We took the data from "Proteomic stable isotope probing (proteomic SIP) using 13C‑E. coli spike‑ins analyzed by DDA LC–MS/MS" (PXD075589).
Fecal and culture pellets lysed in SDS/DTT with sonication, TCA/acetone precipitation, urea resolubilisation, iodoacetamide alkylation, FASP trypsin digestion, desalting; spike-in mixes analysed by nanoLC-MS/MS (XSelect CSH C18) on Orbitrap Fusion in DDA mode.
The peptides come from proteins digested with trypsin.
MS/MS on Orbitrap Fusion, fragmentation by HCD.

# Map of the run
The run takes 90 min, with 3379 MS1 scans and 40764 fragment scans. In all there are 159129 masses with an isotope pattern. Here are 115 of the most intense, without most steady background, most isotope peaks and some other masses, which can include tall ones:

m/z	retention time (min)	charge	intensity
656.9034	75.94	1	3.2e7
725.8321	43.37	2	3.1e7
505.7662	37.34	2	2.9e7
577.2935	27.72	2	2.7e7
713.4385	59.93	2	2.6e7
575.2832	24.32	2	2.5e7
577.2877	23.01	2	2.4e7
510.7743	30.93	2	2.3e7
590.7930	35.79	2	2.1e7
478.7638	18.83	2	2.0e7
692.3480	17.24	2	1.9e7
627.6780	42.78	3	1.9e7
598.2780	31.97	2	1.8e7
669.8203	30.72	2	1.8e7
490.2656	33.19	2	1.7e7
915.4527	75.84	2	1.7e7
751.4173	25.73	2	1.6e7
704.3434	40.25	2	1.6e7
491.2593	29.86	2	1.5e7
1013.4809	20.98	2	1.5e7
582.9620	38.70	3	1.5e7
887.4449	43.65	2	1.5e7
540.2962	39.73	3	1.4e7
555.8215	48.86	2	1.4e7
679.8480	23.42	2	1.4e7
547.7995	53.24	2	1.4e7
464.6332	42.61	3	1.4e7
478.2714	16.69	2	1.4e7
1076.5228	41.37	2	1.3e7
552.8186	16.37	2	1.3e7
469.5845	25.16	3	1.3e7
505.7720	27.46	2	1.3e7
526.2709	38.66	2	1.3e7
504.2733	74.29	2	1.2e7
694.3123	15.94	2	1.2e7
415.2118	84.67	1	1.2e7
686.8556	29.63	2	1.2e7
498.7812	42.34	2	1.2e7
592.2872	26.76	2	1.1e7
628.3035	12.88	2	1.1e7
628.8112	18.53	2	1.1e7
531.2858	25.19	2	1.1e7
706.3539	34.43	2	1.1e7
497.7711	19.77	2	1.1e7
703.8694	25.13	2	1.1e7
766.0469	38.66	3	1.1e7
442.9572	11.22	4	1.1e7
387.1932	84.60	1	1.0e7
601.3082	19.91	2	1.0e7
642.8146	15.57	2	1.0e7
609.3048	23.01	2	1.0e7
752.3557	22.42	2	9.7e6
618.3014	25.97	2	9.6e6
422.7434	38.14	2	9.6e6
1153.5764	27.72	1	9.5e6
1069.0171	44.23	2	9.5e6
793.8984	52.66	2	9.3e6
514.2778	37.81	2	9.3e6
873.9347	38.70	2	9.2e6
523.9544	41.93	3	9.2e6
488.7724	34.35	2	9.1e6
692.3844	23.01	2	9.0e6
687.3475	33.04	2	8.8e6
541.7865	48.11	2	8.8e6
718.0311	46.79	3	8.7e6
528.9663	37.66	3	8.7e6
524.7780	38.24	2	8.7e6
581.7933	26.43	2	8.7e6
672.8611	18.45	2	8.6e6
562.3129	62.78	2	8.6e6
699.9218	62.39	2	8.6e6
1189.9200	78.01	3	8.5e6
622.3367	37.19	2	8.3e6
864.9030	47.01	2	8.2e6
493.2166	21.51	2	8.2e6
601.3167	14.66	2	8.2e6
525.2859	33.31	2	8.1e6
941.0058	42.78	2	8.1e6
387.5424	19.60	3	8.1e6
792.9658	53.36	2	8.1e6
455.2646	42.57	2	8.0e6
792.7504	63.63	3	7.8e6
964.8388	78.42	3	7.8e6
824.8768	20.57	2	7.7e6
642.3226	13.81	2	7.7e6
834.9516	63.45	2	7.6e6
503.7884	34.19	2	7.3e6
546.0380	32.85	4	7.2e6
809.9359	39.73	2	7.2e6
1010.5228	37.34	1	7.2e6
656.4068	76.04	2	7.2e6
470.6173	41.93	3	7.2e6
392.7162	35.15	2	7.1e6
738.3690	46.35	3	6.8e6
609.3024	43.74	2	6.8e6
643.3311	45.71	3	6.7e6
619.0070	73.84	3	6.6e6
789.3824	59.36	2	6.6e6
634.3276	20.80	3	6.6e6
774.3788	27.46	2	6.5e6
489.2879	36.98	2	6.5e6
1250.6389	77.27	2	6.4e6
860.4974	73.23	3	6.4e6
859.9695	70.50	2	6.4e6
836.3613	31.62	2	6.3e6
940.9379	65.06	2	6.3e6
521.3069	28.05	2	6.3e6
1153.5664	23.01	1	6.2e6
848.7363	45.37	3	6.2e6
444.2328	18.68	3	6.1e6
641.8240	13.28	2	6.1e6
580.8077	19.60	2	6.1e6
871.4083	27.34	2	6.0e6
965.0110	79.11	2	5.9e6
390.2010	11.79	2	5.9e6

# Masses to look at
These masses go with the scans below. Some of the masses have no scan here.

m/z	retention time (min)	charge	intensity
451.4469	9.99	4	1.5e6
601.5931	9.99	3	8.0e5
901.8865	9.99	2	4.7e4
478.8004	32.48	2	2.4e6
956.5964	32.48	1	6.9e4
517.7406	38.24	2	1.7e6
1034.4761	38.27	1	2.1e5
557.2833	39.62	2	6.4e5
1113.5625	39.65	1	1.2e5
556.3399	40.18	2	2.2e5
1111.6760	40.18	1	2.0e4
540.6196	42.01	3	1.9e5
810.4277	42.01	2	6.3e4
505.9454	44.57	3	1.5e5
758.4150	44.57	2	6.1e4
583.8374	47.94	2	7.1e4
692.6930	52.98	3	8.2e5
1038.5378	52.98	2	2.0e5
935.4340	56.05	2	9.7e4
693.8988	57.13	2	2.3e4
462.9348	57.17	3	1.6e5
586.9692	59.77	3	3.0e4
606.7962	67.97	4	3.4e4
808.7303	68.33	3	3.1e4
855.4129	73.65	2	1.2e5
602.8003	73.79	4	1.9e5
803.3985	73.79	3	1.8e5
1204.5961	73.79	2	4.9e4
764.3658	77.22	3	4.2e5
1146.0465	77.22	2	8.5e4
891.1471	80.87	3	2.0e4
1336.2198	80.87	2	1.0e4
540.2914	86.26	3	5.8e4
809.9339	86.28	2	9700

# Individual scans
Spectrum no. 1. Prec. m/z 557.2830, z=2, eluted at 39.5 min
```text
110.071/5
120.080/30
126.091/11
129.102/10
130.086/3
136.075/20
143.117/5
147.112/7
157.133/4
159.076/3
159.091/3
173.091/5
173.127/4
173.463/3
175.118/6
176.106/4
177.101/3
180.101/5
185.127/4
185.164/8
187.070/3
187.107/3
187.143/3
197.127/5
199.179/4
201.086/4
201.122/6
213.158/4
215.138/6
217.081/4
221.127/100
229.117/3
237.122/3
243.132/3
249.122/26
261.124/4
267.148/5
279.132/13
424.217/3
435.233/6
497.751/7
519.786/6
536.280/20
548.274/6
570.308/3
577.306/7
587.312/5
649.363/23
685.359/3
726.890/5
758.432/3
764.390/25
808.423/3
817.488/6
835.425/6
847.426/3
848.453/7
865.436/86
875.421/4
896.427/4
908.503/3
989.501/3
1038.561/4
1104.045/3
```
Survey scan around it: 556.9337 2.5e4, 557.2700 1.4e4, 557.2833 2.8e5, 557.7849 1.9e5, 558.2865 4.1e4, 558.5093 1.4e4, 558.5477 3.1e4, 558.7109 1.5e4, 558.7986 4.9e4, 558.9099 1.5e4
Peptide matches: {"TFTDLTRPY": 0.99}
Annotation: 279.132 -> y2 | 435.233 -> y3 | 536.280 -> y4 | 649.363 -> y5 | 764.390 -> y6 | 865.436 -> y7 | 249.122 -> b2 | 835.425 -> b7 | 261.124 -> y2-H2O | 847.426 -> y7-H2O | 424.217 -> y7-H2O²⁺ | 497.751 -> y8-H2O²⁺ | 221.127 -> a2 | 548.274 -> p-H2O²⁺ | 187.143 -> int. LT-CO | 197.127 -> int. LT-H2O | 201.122 -> int. DL-CO | 215.138 -> int. LT | 217.081 -> int. TD | 229.117 -> int. DL | 120.080 -> imm(F) | 136.075 -> imm(Y)

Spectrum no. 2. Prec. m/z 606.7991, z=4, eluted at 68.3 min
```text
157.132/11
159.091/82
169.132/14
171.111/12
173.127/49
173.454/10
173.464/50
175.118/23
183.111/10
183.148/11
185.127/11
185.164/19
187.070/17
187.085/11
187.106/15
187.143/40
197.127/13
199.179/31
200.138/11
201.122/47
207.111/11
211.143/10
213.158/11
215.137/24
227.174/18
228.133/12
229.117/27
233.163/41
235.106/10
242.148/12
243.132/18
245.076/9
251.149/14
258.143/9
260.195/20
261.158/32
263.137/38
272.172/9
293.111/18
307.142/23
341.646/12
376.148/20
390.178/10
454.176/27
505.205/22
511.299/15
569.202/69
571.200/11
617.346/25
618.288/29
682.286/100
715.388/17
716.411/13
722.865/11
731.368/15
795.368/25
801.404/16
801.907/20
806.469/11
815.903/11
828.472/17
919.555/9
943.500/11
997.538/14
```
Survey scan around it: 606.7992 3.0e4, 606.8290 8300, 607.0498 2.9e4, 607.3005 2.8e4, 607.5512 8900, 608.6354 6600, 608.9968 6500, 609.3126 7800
Peptide matches: {"FIIHGFIDKGEEGWLLDM(+15.99)C(+57.02)K": 0.99}
Annotation: 307.142 -> y2 | 454.176 -> y3 | 569.202 -> y4 | 682.286 -> y5 | 341.646 -> y5²⁺ | 795.368 -> y6 | 261.158 -> b2 | 511.299 -> b4 | 715.388 -> b6 | 828.472 -> b7 | 943.500 -> b8 | 390.178 -> y3-CH4SO | 505.205 -> y4-CH4SO | 618.288 -> y5-CH4SO | 731.368 -> y6-CH4SO | 233.163 -> a2 | 376.148 -> int. LDM(+15.99) | 159.091 -> imm(W)

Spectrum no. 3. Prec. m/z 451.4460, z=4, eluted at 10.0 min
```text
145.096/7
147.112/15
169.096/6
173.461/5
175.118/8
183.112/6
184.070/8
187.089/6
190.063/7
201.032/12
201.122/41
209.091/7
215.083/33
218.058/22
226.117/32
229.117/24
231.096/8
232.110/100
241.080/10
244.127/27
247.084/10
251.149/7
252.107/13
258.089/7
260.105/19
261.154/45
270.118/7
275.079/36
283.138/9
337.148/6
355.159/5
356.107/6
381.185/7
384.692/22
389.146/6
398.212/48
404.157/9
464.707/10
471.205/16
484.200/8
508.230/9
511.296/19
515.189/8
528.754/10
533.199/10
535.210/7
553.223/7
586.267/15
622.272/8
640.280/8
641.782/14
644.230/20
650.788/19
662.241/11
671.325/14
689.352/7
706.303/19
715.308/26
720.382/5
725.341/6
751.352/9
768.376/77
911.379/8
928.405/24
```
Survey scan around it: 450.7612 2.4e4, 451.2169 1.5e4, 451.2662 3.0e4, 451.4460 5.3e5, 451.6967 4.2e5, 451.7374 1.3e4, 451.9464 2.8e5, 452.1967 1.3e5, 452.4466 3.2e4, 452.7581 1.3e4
Peptide matches: {"GGC(+57.02)VEEDKC(+57.02)PC(+57.02)IHNK": 0.99}
Annotation: 147.112 -> y1 | 261.154 -> y2 | 398.212 -> y3 | 511.296 -> y4 | 671.325 -> y5 | 768.376 -> y6 | 384.692 -> y6²⁺ | 928.405 -> y7 | 464.707 -> y7²⁺ | 528.754 -> y8²⁺ | 586.267 -> y9²⁺ | 650.788 -> y10²⁺ | 715.308 -> y11²⁺ | 275.079 -> b3 | 244.127 -> y2-NH3 | 381.185 -> y3-NH3 | 751.352 -> y6-NH3 | 911.379 -> y7-NH3 | 641.782 -> y10-H2O²⁺ | 706.303 -> y11-H2O²⁺ | 247.084 -> a3 | 190.063 -> int. GC(+57.02)-CO | 201.122 -> int. VE-CO | 218.058 -> int. GC(+57.02) | 229.117 -> int. VE | 232.110 -> int. C(+57.02)V-CO | 251.149 -> int. IH | 252.107 -> int. HN | 258.089 -> int. C(+57.02)P | 260.105 -> int. C(+57.02)V | 389.146 -> int. C(+57.02)VE | 404.157 -> int. DKC(+57.02) | 508.230 -> int. PC(+57.02)IH | 533.199 -> int. EDKC(+57.02) | 622.272 -> int. PC(+57.02)IHN

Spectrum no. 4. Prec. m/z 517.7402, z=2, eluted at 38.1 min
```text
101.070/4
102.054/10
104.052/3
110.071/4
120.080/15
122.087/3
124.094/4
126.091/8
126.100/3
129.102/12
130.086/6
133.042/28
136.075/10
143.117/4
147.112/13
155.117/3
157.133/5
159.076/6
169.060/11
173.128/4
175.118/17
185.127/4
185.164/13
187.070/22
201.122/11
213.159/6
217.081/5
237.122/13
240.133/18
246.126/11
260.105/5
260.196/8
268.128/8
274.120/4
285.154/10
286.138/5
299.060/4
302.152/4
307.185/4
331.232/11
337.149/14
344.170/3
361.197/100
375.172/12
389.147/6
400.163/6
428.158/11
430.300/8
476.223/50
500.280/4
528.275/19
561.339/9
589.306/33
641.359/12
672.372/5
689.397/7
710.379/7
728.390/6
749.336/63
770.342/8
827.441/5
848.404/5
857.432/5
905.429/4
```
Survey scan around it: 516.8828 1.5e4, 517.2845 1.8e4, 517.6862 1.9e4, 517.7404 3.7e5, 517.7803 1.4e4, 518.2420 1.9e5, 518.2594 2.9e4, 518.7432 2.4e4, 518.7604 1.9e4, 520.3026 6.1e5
Peptide matches: {"EGVC(+57.02)IDWR": 0.99}
Annotation: 175.118 -> y1 | 361.197 -> y2 | 476.223 -> y3 | 589.306 -> y4 | 749.336 -> y5 | 375.172 -> y5²⁺ | 848.404 -> y6 | 905.429 -> y7 | 187.070 -> b2 | 286.138 -> b3 | 344.170 -> y2-NH3 | 169.060 -> b2-H2O | 268.128 -> b3-H2O | 428.158 -> b4-H2O | 102.054 -> a1 | 159.076 -> a2 | 246.126 -> int. C(+57.02)I-CO | 260.105 -> int. VC(+57.02) | 274.120 -> int. C(+57.02)I | 389.147 -> int. C(+57.02)ID | 133.042 -> imm(C(cam))

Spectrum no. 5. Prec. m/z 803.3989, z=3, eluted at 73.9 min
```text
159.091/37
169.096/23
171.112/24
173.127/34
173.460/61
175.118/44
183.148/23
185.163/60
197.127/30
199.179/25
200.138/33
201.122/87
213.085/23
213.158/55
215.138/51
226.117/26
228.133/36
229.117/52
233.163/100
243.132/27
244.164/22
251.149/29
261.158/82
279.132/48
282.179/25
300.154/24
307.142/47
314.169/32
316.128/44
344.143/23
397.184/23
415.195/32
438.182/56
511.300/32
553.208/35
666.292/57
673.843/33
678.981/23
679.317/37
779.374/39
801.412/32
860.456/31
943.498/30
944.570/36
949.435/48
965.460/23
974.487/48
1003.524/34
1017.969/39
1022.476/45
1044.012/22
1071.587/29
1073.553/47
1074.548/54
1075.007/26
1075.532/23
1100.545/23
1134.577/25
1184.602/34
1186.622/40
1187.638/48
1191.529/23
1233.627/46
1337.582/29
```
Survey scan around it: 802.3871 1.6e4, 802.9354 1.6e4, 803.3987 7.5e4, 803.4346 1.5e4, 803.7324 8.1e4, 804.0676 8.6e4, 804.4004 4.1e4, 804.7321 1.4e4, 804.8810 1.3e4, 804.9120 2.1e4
Against scan 2, this peptide measures about 15.99 Da lighter. The peaks in common include that scan's b2, b4, b8 and y2. Shifted by that mass: scan 2's y3 to 438.182, y4 to 553.208, y5 to 666.292, y6 to 779.374.
Peptide matches: {"FIIHGFIDKGEEGWLLDMC(+57.02)K": 0.99}
Annotation: 307.142 -> y2 | 438.182 -> y3 | 553.208 -> y4 | 666.292 -> y5 | 779.374 -> y6 | 965.460 -> y7 | 1022.476 -> y8 | 1337.582 -> y11 | 949.435 -> y16²⁺ | 1017.969 -> y17²⁺ | 678.981 -> y17³⁺ | 261.158 -> b2 | 511.300 -> b4 | 943.498 -> b8 | 1071.587 -> b9 | 233.163 -> a2 | 159.091 -> imm(W) | 679.317 -> y17³⁺ 13C

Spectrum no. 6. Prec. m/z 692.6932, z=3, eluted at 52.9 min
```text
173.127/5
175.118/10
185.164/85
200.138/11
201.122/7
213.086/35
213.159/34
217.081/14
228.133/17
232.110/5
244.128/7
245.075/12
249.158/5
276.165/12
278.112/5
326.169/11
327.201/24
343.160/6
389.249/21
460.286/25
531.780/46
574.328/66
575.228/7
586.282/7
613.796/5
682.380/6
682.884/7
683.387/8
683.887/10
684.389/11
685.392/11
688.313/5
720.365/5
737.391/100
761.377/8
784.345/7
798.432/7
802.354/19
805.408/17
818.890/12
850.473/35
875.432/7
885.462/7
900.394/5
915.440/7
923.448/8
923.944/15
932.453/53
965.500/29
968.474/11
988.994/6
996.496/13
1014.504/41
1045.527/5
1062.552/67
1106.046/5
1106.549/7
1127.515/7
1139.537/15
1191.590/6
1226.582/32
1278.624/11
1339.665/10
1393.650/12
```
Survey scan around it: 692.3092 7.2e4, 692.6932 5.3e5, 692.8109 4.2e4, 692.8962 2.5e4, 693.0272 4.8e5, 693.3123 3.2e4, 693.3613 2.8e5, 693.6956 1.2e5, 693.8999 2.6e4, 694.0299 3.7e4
Peptide matches: {"VINLDKDSEPDIYNAITR": 0.75, "other": 0.25}
Annotation: 175.118 -> y1 | 276.165 -> y2 | 389.249 -> y3 | 460.286 -> y4 | 574.328 -> y5 | 737.391 -> y6 | 850.473 -> y7 | 965.500 -> y8 | 1062.552 -> y9 | 531.780 -> y9²⁺ | 1191.590 -> y10 | 1278.624 -> y11 | 1393.650 -> y12 | 761.377 -> y13²⁺ | 818.890 -> y14²⁺ | 875.432 -> y15²⁺ | 932.453 -> y16²⁺ | 988.994 -> y17²⁺ | 213.159 -> b2 | 327.201 -> b3 | 798.432 -> b7 | 885.462 -> b8 | 1014.504 -> b9 | 1226.582 -> b11 | 613.796 -> b11²⁺ | 1339.665 -> b12 | 720.365 -> y6-NH3 | 1045.527 -> y9-NH3 | 923.448 -> y16-H2O²⁺ | 923.944 -> y16-NH3²⁺ | 996.496 -> b9-H2O | 185.164 -> a2 | 200.138 -> int. IN-CO | 213.086 -> int. PD | 217.081 -> int. SE | 228.133 -> int. IN | 244.128 -> int. DK | 278.112 -> int. YN | 326.169 -> int. PDI | 343.160 -> int. NLD

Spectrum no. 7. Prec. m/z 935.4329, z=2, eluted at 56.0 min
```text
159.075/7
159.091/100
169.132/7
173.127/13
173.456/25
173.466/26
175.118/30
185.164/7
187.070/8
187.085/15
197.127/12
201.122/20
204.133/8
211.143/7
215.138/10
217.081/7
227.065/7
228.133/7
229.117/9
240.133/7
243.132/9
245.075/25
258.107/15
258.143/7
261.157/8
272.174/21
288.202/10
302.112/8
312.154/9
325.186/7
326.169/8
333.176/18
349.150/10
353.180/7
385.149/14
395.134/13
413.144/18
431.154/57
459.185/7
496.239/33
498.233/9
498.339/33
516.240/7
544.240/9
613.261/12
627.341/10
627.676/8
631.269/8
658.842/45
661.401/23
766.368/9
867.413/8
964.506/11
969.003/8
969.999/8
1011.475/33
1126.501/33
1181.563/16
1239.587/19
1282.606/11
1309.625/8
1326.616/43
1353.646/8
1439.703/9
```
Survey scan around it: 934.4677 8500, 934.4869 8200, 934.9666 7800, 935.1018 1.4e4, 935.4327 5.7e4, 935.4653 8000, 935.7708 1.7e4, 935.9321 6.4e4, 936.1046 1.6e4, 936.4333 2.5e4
Peptide matches: {"EDWISLDGSTGNVYGEK": 0.99}
Annotation: 333.176 -> y3 | 496.239 -> y4 | 766.368 -> y7 | 867.413 -> y8 | 1011.475 -> y10 | 1126.501 -> y11 | 1239.587 -> y12 | 1326.616 -> y13 | 1439.703 -> y14 | 245.075 -> b2 | 431.154 -> b3 | 544.240 -> b4 | 631.269 -> b5 | 258.143 -> y2-H2O | 227.065 -> b2-H2O | 413.144 -> b3-H2O | 613.261 -> b5-H2O | 217.081 -> a2 | 516.240 -> a4 | 159.075 -> int. TG | 173.127 -> int. IS-CO | 187.070 -> int. GE | 201.122 -> int. IS | 229.117 -> int. LD | 302.112 -> int. DW | 159.091 -> imm(W)

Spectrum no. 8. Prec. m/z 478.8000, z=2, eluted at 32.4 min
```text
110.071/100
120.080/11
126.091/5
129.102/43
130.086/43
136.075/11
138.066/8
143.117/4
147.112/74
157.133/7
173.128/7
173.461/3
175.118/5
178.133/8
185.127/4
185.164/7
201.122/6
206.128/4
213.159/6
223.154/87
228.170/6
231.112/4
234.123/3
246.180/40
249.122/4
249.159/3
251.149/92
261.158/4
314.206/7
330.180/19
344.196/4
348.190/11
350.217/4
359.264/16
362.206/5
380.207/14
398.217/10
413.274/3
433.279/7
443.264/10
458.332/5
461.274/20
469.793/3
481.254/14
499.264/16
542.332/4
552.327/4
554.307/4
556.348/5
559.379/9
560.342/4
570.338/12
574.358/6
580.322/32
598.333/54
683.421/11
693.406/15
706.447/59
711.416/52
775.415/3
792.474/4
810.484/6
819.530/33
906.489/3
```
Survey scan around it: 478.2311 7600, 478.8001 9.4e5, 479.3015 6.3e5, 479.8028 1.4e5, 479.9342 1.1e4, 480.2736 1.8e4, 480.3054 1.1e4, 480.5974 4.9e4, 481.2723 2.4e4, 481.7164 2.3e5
Peptide matches: {"HLFTVLVK": 0.99}
Annotation: 147.112 -> y1 | 246.180 -> y2 | 359.264 -> y3 | 458.332 -> y4 | 559.379 -> y5 | 706.447 -> y6 | 819.530 -> y7 | 251.149 -> b2 | 398.217 -> b3 | 499.264 -> b4 | 598.333 -> b5 | 711.416 -> b6 | 810.484 -> b7 | 129.102 -> y1-H2O | 130.086 -> y1-NH3 | 228.170 -> y2-H2O | 380.207 -> b3-H2O | 481.254 -> b4-H2O | 580.322 -> b5-H2O | 693.406 -> b6-H2O | 792.474 -> b7-H2O | 223.154 -> a2 | 570.338 -> a5 | 683.421 -> a6 | 469.793 -> p-H2O²⁺ | 173.128 -> int. TV-CO | 185.164 -> int. VL-CO | 201.122 -> int. TV | 213.159 -> int. VL | 231.112 -> int. FT-H2O | 249.122 -> int. FT | 261.158 -> int. LF | 314.206 -> int. TVL | 330.180 -> int. FTV-H2O | 344.196 -> int. LFT-H2O | 348.190 -> int. FTV | 362.206 -> int. LFT | 413.274 -> int. TVLV | 461.274 -> int. LFTV | 110.071 -> imm(H) | 120.080 -> imm(F)

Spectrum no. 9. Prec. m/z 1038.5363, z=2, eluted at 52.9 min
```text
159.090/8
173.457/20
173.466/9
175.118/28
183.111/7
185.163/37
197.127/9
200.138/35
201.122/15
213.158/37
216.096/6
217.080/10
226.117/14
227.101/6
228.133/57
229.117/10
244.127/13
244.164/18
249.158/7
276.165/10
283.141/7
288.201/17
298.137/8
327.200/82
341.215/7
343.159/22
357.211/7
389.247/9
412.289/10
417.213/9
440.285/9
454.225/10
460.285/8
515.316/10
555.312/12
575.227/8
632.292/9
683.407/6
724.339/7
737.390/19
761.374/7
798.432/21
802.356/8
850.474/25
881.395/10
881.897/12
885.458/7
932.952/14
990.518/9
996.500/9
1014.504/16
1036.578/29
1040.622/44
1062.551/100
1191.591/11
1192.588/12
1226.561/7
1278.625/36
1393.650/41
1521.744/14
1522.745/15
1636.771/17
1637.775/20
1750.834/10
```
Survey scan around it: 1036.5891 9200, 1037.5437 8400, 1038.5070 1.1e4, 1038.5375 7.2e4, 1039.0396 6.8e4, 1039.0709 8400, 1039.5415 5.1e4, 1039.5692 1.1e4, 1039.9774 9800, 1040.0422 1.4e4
Peptide matches: {"VINLDKDSEPDIYNAITR": 0.75, "other": 0.25}
Annotation: 175.118 -> y1 | 276.165 -> y2 | 389.247 -> y3 | 460.285 -> y4 | 737.390 -> y6 | 850.474 -> y7 | 1062.551 -> y9 | 1191.591 -> y10 | 1278.625 -> y11 | 1393.650 -> y12 | 1521.744 -> y13 | 761.374 -> y13²⁺ | 1636.771 -> y14 | 213.158 -> b2 | 327.200 -> b3 | 440.285 -> b4 | 555.312 -> b5 | 683.407 -> b6 | 798.432 -> b7 | 885.458 -> b8 | 1014.504 -> b9 | 996.500 -> b9-H2O | 185.163 -> a2 | 412.289 -> a4 | 200.138 -> int. IN-CO | 201.122 -> int. LD-CO | 217.080 -> int. SE | 227.101 -> int. EP | 228.133 -> int. IN | 229.117 -> int. LD | 244.127 -> int. DK | 341.215 -> int. INL | 343.159 -> int. NLD | 357.211 -> int. LDK | 1192.588 -> y10 13C | 1522.745 -> y13 13C | 1637.775 -> y14 13C

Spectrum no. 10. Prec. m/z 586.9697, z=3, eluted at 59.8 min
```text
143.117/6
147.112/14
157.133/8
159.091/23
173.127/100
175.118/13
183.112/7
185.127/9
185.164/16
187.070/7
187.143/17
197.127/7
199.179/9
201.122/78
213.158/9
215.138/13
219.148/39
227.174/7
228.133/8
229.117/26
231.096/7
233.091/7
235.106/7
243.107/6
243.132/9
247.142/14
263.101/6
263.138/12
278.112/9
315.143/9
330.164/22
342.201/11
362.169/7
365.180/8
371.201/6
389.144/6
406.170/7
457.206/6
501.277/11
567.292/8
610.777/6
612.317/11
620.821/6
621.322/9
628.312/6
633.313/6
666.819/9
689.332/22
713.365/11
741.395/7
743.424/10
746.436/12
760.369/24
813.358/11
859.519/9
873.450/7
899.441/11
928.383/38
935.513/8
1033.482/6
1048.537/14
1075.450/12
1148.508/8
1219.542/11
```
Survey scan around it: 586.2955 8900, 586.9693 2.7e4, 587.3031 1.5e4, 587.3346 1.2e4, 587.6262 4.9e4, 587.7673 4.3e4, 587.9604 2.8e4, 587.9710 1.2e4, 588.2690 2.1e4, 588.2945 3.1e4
Peptide matches: {"YNQIIDIWTHVNSR": 0.90}
Annotation: 175.118 -> y1 | 612.317 -> y5 | 713.365 -> y6 | 899.441 -> y7 | 620.821 -> y10²⁺ | 741.395 -> y12²⁺ | 278.112 -> b2 | 406.170 -> b3 | 389.144 -> b3-NH3 | 159.091 -> imm(W) | 621.322 -> y10²⁺ 13C

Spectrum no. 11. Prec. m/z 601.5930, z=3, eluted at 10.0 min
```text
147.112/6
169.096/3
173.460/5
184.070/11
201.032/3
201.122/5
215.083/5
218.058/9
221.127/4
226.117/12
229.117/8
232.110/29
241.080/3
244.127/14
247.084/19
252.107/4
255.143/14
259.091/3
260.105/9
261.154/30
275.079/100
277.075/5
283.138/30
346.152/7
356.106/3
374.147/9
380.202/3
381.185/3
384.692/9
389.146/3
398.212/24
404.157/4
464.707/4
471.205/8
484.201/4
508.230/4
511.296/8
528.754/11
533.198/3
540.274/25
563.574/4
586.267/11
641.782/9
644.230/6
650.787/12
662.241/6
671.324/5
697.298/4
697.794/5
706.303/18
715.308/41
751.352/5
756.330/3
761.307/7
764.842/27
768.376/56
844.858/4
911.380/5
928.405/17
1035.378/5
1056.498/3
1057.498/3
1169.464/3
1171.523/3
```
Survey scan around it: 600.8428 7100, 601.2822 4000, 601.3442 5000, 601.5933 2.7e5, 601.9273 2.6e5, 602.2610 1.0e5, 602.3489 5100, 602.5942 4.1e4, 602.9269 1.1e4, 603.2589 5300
Same neutral mass as scan 3, at another charge and at about the same time. The peaks in common include that scan's y6, y6²⁺, y7, y7²⁺, y8²⁺, y9²⁺, y10²⁺ and y11²⁺.
Peptide matches: {"GGC(+57.02)VEEDKC(+57.02)PC(+57.02)IHNK": 0.99}
Annotation: 147.112 -> y1 | 261.154 -> y2 | 398.212 -> y3 | 511.296 -> y4 | 671.324 -> y5 | 768.376 -> y6 | 384.692 -> y6²⁺ | 928.405 -> y7 | 464.707 -> y7²⁺ | 1056.498 -> y8 | 528.754 -> y8²⁺ | 1171.523 -> y9 | 586.267 -> y9²⁺ | 650.787 -> y10²⁺ | 715.308 -> y11²⁺ | 764.842 -> y12²⁺ | 844.858 -> y13²⁺ | 563.574 -> y13³⁺ | 275.079 -> b3 | 374.147 -> b4 | 1035.378 -> b9 | 244.127 -> y2-NH3 | 380.202 -> y3-H2O | 381.185 -> y3-NH3 | 751.352 -> y6-NH3 | 911.380 -> y7-NH3 | 641.782 -> y10-H2O²⁺ | 706.303 -> y11-H2O²⁺ | 756.330 -> y12-NH3²⁺ | 247.084 -> a3 | 346.152 -> a4 | 201.122 -> int. VE-CO | 218.058 -> int. GC(+57.02) | 229.117 -> int. VE | 232.110 -> int. C(+57.02)V-CO | 241.080 -> int. EE-H2O | 252.107 -> int. HN | 259.091 -> int. EE | 260.105 -> int. C(+57.02)V | 389.146 -> int. C(+57.02)VE | 404.157 -> int. DKC(+57.02) | 508.230 -> int. PC(+57.02)IH | 533.198 -> int. EDKC(+57.02) | 1057.498 -> y8 13C

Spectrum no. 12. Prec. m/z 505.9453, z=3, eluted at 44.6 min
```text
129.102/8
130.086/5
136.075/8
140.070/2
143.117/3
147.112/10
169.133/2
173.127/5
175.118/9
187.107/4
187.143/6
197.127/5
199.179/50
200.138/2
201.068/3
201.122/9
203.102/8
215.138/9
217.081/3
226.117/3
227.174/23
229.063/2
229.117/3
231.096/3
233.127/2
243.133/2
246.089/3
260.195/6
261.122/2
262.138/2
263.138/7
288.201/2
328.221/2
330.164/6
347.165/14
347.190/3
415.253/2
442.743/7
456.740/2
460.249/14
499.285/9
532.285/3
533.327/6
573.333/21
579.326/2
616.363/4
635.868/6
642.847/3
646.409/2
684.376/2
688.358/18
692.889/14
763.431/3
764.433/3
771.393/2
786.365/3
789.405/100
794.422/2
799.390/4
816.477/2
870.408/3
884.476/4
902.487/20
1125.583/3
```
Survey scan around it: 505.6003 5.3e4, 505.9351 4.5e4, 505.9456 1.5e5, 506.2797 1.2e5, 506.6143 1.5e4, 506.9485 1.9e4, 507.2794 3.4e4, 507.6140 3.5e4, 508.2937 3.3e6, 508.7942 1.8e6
Peptide matches: {"MNLRPEEISSVIK": 0.90}
Annotation: 147.112 -> y1 | 260.195 -> y2 | 533.327 -> y5 | 646.409 -> y6 | 579.326 -> y10²⁺ | 635.868 -> y11²⁺ | 692.889 -> y12²⁺ | 246.089 -> b2 | 870.408 -> b7 | 129.102 -> y1-H2O | 130.086 -> y1-NH3 | 215.138 -> y4-NH3²⁺ | 684.376 -> y12-NH3²⁺ | 229.063 -> b2-NH3

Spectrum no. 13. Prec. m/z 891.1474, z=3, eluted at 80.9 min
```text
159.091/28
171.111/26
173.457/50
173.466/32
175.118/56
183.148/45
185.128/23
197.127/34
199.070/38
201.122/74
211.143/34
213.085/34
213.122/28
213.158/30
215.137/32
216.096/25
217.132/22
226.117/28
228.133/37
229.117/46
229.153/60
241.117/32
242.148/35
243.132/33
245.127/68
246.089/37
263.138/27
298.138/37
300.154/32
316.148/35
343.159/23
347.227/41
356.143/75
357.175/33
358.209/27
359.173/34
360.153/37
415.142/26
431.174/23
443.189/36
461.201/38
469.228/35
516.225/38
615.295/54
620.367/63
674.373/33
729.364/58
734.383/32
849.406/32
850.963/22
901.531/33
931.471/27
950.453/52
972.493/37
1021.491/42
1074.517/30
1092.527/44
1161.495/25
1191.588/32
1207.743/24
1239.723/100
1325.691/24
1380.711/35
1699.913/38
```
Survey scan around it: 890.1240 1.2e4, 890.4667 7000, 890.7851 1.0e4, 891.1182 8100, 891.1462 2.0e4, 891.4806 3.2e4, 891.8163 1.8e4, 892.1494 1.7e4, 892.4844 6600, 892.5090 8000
Peptide matches: {"VDTDIAPFIPDFTPLQNEVLVSLK": 0.90}
Annotation: 347.227 -> y3 | 901.531 -> y8 | 1239.723 -> y11 | 620.367 -> y11²⁺ | 1699.913 -> y15 | 316.148 -> b3 | 431.174 -> b4 | 615.295 -> b6 | 972.493 -> b9 | 215.137 -> y4-NH3²⁺ | 298.138 -> b3-H2O | 300.154 -> int. DIA | 343.159 -> int. NEV | 358.209 -> int. PFI | 360.153 -> int. PDF | 461.201 -> int. PDFT

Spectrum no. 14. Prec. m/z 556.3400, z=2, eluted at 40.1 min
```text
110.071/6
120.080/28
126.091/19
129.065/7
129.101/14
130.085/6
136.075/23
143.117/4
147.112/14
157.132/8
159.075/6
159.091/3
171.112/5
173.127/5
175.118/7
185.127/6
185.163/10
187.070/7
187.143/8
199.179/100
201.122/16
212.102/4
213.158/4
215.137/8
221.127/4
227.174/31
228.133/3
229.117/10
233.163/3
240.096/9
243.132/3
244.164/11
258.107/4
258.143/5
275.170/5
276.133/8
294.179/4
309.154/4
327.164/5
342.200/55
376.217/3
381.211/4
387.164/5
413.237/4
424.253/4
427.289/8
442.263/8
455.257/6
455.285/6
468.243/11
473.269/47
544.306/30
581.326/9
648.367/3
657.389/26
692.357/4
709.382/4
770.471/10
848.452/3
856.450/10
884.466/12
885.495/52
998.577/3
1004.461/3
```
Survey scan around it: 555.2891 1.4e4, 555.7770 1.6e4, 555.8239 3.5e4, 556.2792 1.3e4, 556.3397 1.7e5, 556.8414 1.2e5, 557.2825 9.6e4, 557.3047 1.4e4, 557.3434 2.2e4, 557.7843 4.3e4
Peptide matches: {"LIDIIAPTQK": 0.99}
Annotation: 147.112 -> y1 | 275.170 -> y2 | 376.217 -> y3 | 473.269 -> y4 | 544.306 -> y5 | 657.389 -> y6 | 770.471 -> y7 | 885.495 -> y8 | 998.577 -> y9 | 227.174 -> b2 | 342.200 -> b3 | 455.285 -> b4 | 129.101 -> y1-H2O | 130.085 -> y1-NH3 | 258.143 -> y2-NH3 | 455.257 -> y4-H2O | 199.179 -> a2 | 427.289 -> a4 | 157.132 -> int. IA-CO | 185.127 -> int. IA | 201.122 -> int. ID-CO | 229.117 -> int. ID | 309.154 -> int. PTQ-H2O | 327.164 -> int. PTQ | 413.237 -> int. DIIA

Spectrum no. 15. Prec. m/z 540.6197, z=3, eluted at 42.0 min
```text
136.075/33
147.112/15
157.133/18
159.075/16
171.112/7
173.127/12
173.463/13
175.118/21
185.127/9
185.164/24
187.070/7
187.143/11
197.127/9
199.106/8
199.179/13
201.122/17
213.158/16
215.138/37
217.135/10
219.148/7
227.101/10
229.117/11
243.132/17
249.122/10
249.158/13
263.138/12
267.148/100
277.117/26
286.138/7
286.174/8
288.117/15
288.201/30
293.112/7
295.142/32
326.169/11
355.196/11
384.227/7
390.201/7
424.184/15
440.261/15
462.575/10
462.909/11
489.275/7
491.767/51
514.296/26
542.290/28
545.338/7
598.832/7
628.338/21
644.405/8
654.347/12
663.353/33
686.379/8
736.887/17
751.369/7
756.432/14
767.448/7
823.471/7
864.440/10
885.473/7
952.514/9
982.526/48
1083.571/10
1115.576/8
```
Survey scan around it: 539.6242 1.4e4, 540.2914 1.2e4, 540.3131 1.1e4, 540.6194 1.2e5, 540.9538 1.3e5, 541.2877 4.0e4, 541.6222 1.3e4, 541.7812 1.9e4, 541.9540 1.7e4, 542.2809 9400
Peptide matches: {"FFEITPEKNPQ(+0.98)LR": 0.95}
Annotation: 175.118 -> y1 | 288.201 -> y2 | 514.296 -> y4 | 628.338 -> y5 | 756.432 -> y6 | 885.473 -> y7 | 982.526 -> y8 | 491.767 -> y8²⁺ | 1083.571 -> y9 | 542.290 -> y9²⁺ | 598.832 -> y10²⁺ | 663.353 -> y11²⁺ | 736.887 -> y12²⁺ | 295.142 -> b2 | 424.184 -> b3 | 654.347 -> y11-H2O²⁺ | 267.148 -> a2 | 171.112 -> int. TP-CO | 187.143 -> int. IT-CO | 197.127 -> int. IT-H2O | 199.106 -> int. TP | 215.138 -> int. IT | 227.101 -> int. PE | 243.132 -> int. EI | 249.122 -> int. FE-CO | 277.117 -> int. FE | 355.196 -> int. PEK | 390.201 -> int. FEI

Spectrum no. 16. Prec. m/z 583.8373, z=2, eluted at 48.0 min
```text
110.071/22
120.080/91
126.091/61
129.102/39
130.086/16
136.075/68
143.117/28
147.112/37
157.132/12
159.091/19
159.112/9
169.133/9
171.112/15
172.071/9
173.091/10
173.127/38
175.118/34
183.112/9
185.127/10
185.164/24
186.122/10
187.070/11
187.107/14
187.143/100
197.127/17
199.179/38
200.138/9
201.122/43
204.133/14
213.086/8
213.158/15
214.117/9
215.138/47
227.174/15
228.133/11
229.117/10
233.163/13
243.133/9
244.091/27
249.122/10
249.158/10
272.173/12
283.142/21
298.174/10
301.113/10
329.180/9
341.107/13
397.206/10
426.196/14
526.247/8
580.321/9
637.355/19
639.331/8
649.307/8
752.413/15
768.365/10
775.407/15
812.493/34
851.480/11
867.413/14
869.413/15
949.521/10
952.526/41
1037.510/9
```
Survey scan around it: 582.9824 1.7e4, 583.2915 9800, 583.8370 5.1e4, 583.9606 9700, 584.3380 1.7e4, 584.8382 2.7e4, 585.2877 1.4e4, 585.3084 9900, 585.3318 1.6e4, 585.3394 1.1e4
Peptide matches: {"TITVLIESYK": 0.99}
Annotation: 147.112 -> y1 | 397.206 -> y3 | 526.247 -> y4 | 639.331 -> y5 | 752.413 -> y6 | 851.480 -> y7 | 952.526 -> y8 | 215.138 -> b2 | 129.102 -> y1-H2O | 130.086 -> y1-NH3 | 197.127 -> b2-H2O | 298.174 -> b3-H2O | 187.143 -> a2 | 136.075 -> imm(Y)

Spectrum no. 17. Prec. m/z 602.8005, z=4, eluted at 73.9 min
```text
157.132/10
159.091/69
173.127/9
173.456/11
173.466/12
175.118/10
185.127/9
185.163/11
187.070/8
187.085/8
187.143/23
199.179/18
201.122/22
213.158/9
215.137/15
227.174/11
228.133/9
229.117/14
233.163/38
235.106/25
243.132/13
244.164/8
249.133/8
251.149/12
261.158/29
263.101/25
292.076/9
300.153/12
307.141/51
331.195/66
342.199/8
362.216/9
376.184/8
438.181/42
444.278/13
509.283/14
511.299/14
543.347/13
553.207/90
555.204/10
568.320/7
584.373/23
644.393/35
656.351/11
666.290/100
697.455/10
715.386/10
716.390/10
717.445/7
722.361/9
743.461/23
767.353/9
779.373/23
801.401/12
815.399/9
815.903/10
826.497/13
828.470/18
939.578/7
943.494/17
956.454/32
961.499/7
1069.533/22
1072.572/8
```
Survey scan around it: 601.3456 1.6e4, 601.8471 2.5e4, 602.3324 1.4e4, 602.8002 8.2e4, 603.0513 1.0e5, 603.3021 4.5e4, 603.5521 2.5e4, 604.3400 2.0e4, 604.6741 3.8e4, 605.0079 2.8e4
The same neutral mass as scan 5, at another charge and at about the same time. Recurring here: scan 5's b2, b4, b8, y2, y3, y4, y5 and y6.
Peptide matches: {"FIIHGFIDKGEEGWLLDMC(+57.02)K": 0.99}
Annotation: 307.141 -> y2 | 438.181 -> y3 | 553.207 -> y4 | 666.290 -> y5 | 779.373 -> y6 | 261.158 -> b2 | 511.299 -> b4 | 568.320 -> b5 | 715.386 -> b6 | 828.470 -> b7 | 943.494 -> b8 | 722.361 -> b13²⁺ | 815.399 -> b14²⁺ | 233.163 -> a2 | 187.070 -> int. GE | 199.179 -> int. II-CO | 201.122 -> int. ID-CO | 227.174 -> int. II | 229.117 -> int. ID | 251.149 -> int. IH | 292.076 -> int. MC(+57.02) | 342.199 -> int. LLD | 376.184 -> int. FID | 159.091 -> imm(W) | 815.903 -> b14²⁺ 13C

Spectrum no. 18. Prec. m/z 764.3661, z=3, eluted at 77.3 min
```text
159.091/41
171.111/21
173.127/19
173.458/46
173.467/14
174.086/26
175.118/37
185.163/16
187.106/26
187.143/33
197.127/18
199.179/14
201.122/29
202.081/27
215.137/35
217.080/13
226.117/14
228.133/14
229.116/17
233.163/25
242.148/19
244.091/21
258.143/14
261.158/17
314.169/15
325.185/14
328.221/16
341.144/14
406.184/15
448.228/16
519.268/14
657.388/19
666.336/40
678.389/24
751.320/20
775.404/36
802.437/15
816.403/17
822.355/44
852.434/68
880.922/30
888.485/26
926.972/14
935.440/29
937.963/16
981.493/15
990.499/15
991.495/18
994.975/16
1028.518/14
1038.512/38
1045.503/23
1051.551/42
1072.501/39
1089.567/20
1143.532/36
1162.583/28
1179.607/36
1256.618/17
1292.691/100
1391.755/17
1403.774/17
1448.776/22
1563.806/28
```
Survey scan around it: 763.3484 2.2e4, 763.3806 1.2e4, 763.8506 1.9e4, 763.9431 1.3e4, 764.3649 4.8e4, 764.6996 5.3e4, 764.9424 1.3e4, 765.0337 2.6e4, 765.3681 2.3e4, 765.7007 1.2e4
Peptide matches: {"NSTDLEDIFIAHIAGMDAMAR": 0.99}
Annotation: 175.118 -> y1 | 448.228 -> y4 | 751.320 -> y7 | 822.355 -> y8 | 935.440 -> y9 | 1072.501 -> y10 | 1143.532 -> y11 | 1256.618 -> y12 | 816.403 -> y15²⁺ | 880.922 -> y16²⁺ | 994.975 -> y18²⁺ | 1045.503 -> y19²⁺ | 202.081 -> b2 | 174.086 -> a2 | 242.148 -> int. IAG

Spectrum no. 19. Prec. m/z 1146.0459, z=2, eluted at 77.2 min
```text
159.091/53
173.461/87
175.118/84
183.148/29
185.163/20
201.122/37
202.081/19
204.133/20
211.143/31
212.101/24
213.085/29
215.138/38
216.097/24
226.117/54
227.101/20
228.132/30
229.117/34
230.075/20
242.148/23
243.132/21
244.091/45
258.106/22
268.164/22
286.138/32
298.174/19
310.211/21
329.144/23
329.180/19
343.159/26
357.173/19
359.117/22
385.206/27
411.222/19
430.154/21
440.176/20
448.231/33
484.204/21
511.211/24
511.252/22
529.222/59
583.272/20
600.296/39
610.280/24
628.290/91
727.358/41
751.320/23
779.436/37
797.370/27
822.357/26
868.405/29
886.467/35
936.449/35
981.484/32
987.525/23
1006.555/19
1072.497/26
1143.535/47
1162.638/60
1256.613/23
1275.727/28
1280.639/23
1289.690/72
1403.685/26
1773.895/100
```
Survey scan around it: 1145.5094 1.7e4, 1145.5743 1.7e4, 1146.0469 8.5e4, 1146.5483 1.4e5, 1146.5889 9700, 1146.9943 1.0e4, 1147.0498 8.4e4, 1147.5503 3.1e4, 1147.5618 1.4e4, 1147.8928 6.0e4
Same neutral mass as scan 18, at another charge and at about the same time. Shared peaks include that scan's b2, y1, y4, y7, y8, y10, y11 and y12.
Peptide matches: {"NSTDLEDIFIAHIAGMDAMAR": 0.90}
Annotation: 175.118 -> y1 | 448.231 -> y4 | 751.320 -> y7 | 822.357 -> y8 | 1072.497 -> y10 | 1143.535 -> y11 | 1256.613 -> y12 | 1403.685 -> y13 | 202.081 -> b2

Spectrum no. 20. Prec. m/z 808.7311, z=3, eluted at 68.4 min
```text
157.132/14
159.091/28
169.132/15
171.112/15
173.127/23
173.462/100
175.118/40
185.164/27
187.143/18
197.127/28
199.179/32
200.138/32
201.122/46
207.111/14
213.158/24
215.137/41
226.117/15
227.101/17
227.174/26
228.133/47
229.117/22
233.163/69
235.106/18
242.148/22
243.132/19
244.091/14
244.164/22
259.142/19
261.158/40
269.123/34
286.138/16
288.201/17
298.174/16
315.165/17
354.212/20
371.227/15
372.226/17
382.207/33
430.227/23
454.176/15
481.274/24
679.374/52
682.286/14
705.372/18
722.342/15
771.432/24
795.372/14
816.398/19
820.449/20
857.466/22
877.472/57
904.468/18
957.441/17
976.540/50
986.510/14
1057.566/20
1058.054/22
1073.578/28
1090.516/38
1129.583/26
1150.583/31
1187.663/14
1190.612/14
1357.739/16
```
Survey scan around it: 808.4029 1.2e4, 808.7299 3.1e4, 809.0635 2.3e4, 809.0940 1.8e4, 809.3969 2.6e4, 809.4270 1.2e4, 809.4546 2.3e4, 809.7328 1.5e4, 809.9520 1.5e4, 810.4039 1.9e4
Same neutral mass as scan 2, at another charge and at about the same time. Shared peaks include that scan's b2, y3, y5 and y6.
Peptide matches: {"FIIHGFIDKGEEGWLLDM(+15.99)C(+57.02)K": 0.90}
Annotation: 454.176 -> y3 | 682.286 -> y5 | 795.372 -> y6 | 957.441 -> y16²⁺ | 261.158 -> b2 | 233.163 -> a2 | 159.091 -> imm(W)

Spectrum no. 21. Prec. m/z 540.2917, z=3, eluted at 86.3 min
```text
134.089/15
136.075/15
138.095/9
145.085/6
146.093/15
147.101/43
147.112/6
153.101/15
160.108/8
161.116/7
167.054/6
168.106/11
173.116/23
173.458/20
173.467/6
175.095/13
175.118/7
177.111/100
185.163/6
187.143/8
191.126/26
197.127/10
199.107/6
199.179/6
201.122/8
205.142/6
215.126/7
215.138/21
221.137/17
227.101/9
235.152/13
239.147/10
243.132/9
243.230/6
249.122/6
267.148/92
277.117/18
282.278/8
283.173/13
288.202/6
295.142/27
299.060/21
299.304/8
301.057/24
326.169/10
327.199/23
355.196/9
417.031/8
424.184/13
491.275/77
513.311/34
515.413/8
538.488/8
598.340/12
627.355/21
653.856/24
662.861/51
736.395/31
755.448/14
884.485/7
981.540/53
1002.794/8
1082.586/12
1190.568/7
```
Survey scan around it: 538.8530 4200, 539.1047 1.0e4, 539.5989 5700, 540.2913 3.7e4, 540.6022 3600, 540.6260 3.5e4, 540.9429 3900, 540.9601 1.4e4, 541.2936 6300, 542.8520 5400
Relative to scan 15, this peptide measures about 0.98 Da lighter. The peaks in common include that scan's b2, b3, y1 and y2. Shifted by that mass: scan 15's y4 to 513.311, y5 to 627.355, y6 to 755.448, y7 to 884.485, y8 to 981.540.
Peptide matches: {"FFEITPEKNPQLR": 0.99}
Annotation: 175.118 -> y1 | 288.202 -> y2 | 513.311 -> y4 | 627.355 -> y5 | 755.448 -> y6 | 884.485 -> y7 | 981.540 -> y8 | 491.275 -> y8²⁺ | 1082.586 -> y9 | 598.340 -> y10²⁺ | 662.861 -> y11²⁺ | 736.395 -> y12²⁺ | 295.142 -> b2 | 424.184 -> b3 | 653.856 -> y11-H2O²⁺ | 267.148 -> a2 | 187.143 -> int. IT-CO | 197.127 -> int. IT-H2O | 199.107 -> int. TP | 215.138 -> int. IT | 227.101 -> int. PE | 243.132 -> int. EI | 249.122 -> int. FE-CO | 277.117 -> int. FE | 355.196 -> int. PEK

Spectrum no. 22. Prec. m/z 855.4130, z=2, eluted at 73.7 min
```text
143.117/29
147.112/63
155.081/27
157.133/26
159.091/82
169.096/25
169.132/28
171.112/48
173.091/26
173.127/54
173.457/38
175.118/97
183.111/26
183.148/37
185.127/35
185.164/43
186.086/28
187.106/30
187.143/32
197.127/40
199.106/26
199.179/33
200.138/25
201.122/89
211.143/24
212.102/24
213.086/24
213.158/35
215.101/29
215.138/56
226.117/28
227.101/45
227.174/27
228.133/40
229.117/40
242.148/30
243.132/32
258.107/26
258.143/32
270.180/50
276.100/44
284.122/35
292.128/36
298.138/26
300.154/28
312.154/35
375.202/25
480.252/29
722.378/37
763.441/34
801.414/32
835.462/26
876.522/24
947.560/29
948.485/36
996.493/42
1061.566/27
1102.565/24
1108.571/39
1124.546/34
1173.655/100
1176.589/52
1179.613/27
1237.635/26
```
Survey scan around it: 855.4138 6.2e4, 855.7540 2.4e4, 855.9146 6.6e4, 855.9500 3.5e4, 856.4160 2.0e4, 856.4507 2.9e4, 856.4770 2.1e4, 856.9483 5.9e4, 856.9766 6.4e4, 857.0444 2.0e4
Peptide matches: {"GAGTDEAC(+57.02)LIEIFASR": 0.90}
Annotation: 175.118 -> y1 | 480.252 -> y4 | 722.378 -> y6 | 835.462 -> y7 | 1108.571 -> y9 | 1179.613 -> y10 | 186.086 -> b3

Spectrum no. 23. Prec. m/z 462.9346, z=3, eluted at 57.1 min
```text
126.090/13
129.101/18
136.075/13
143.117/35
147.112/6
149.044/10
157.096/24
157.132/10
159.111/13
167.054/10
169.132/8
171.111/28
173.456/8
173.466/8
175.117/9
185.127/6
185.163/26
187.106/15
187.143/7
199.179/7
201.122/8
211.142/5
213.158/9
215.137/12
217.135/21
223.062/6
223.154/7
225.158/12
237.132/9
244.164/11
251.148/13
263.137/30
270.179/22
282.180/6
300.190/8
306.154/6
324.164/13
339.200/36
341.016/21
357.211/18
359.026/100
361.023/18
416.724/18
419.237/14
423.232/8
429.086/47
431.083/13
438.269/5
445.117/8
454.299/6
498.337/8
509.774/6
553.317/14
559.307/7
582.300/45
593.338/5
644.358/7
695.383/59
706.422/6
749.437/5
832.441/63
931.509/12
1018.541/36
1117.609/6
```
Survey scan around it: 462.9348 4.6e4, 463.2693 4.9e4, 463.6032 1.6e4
Peptide matches: {"VGLVSVHLYRPF": 0.99}
Annotation: 263.137 -> y2 | 419.237 -> y3 | 582.300 -> y4 | 695.383 -> y5 | 832.441 -> y6 | 416.724 -> y6²⁺ | 931.509 -> y7 | 1018.541 -> y8 | 509.774 -> y8²⁺ | 1117.609 -> y9 | 559.307 -> y9²⁺ | 644.358 -> y11²⁺ | 157.096 -> b2 | 270.179 -> b3 | 438.269 -> b5-H2O | 129.101 -> a2 | 282.180 -> int. LVS-H2O | 300.190 -> int. LVS | 306.154 -> int. SVH-H2O | 324.164 -> int. SVH | 357.211 -> int. GLVS | 423.232 -> int. VSVH | 136.075 -> imm(Y)

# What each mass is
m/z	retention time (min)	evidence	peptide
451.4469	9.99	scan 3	GGC(+57.02)VEEDKC(+57.02)PC(+57.02)IHNK
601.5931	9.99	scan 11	GGC(+57.02)VEEDKC(+57.02)PC(+57.02)IHNK
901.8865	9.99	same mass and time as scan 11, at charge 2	GGC(+57.02)VEEDKC(+57.02)PC(+57.02)IHNK
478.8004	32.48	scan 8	HLFTVLVK
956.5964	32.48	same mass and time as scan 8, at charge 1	HLFTVLVK
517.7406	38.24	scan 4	EGVC(+57.02)IDWR
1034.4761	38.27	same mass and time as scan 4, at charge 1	EGVC(+57.02)IDWR
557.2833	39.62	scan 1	TFTDLTRPY
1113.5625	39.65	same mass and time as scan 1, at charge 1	TFTDLTRPY
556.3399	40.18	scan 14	LIDIIAPTQK
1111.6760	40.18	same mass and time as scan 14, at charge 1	LIDIIAPTQK
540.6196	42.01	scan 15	FFEITPEKNPQ(+0.98)LR
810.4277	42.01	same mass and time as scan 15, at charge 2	FFEITPEKNPQ(+0.98)LR
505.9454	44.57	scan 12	MNLRPEEISSVIK
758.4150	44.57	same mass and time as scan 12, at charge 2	MNLRPEEISSVIK
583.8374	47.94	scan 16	TITVLIESYK
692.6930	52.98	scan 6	VINLDKDSEPDIYNAITR (uncertain)
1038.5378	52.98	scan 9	VINLDKDSEPDIYNAITR (uncertain)
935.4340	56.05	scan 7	EDWISLDGSTGNVYGEK
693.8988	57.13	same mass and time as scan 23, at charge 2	VGLVSVHLYRPF
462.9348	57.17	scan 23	VGLVSVHLYRPF
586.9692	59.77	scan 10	YNQIIDIWTHVNSR
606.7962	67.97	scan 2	FIIHGFIDKGEEGWLLDM(+15.99)C(+57.02)K
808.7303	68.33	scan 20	FIIHGFIDKGEEGWLLDM(+15.99)C(+57.02)K
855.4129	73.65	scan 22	GAGTDEAC(+57.02)LIEIFASR
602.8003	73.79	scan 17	FIIHGFIDKGEEGWLLDMC(+57.02)K
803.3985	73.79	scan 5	FIIHGFIDKGEEGWLLDMC(+57.02)K
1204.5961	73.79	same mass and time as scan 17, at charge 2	FIIHGFIDKGEEGWLLDMC(+57.02)K
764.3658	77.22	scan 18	NSTDLEDIFIAHIAGMDAMAR
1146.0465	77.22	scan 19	NSTDLEDIFIAHIAGMDAMAR
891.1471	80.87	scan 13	VDTDIAPFIPDFTPLQNEVLVSLK
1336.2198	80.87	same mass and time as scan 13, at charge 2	VDTDIAPFIPDFTPLQNEVLVSLK
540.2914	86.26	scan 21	FFEITPEKNPQLR
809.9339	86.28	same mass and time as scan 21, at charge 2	FFEITPEKNPQLR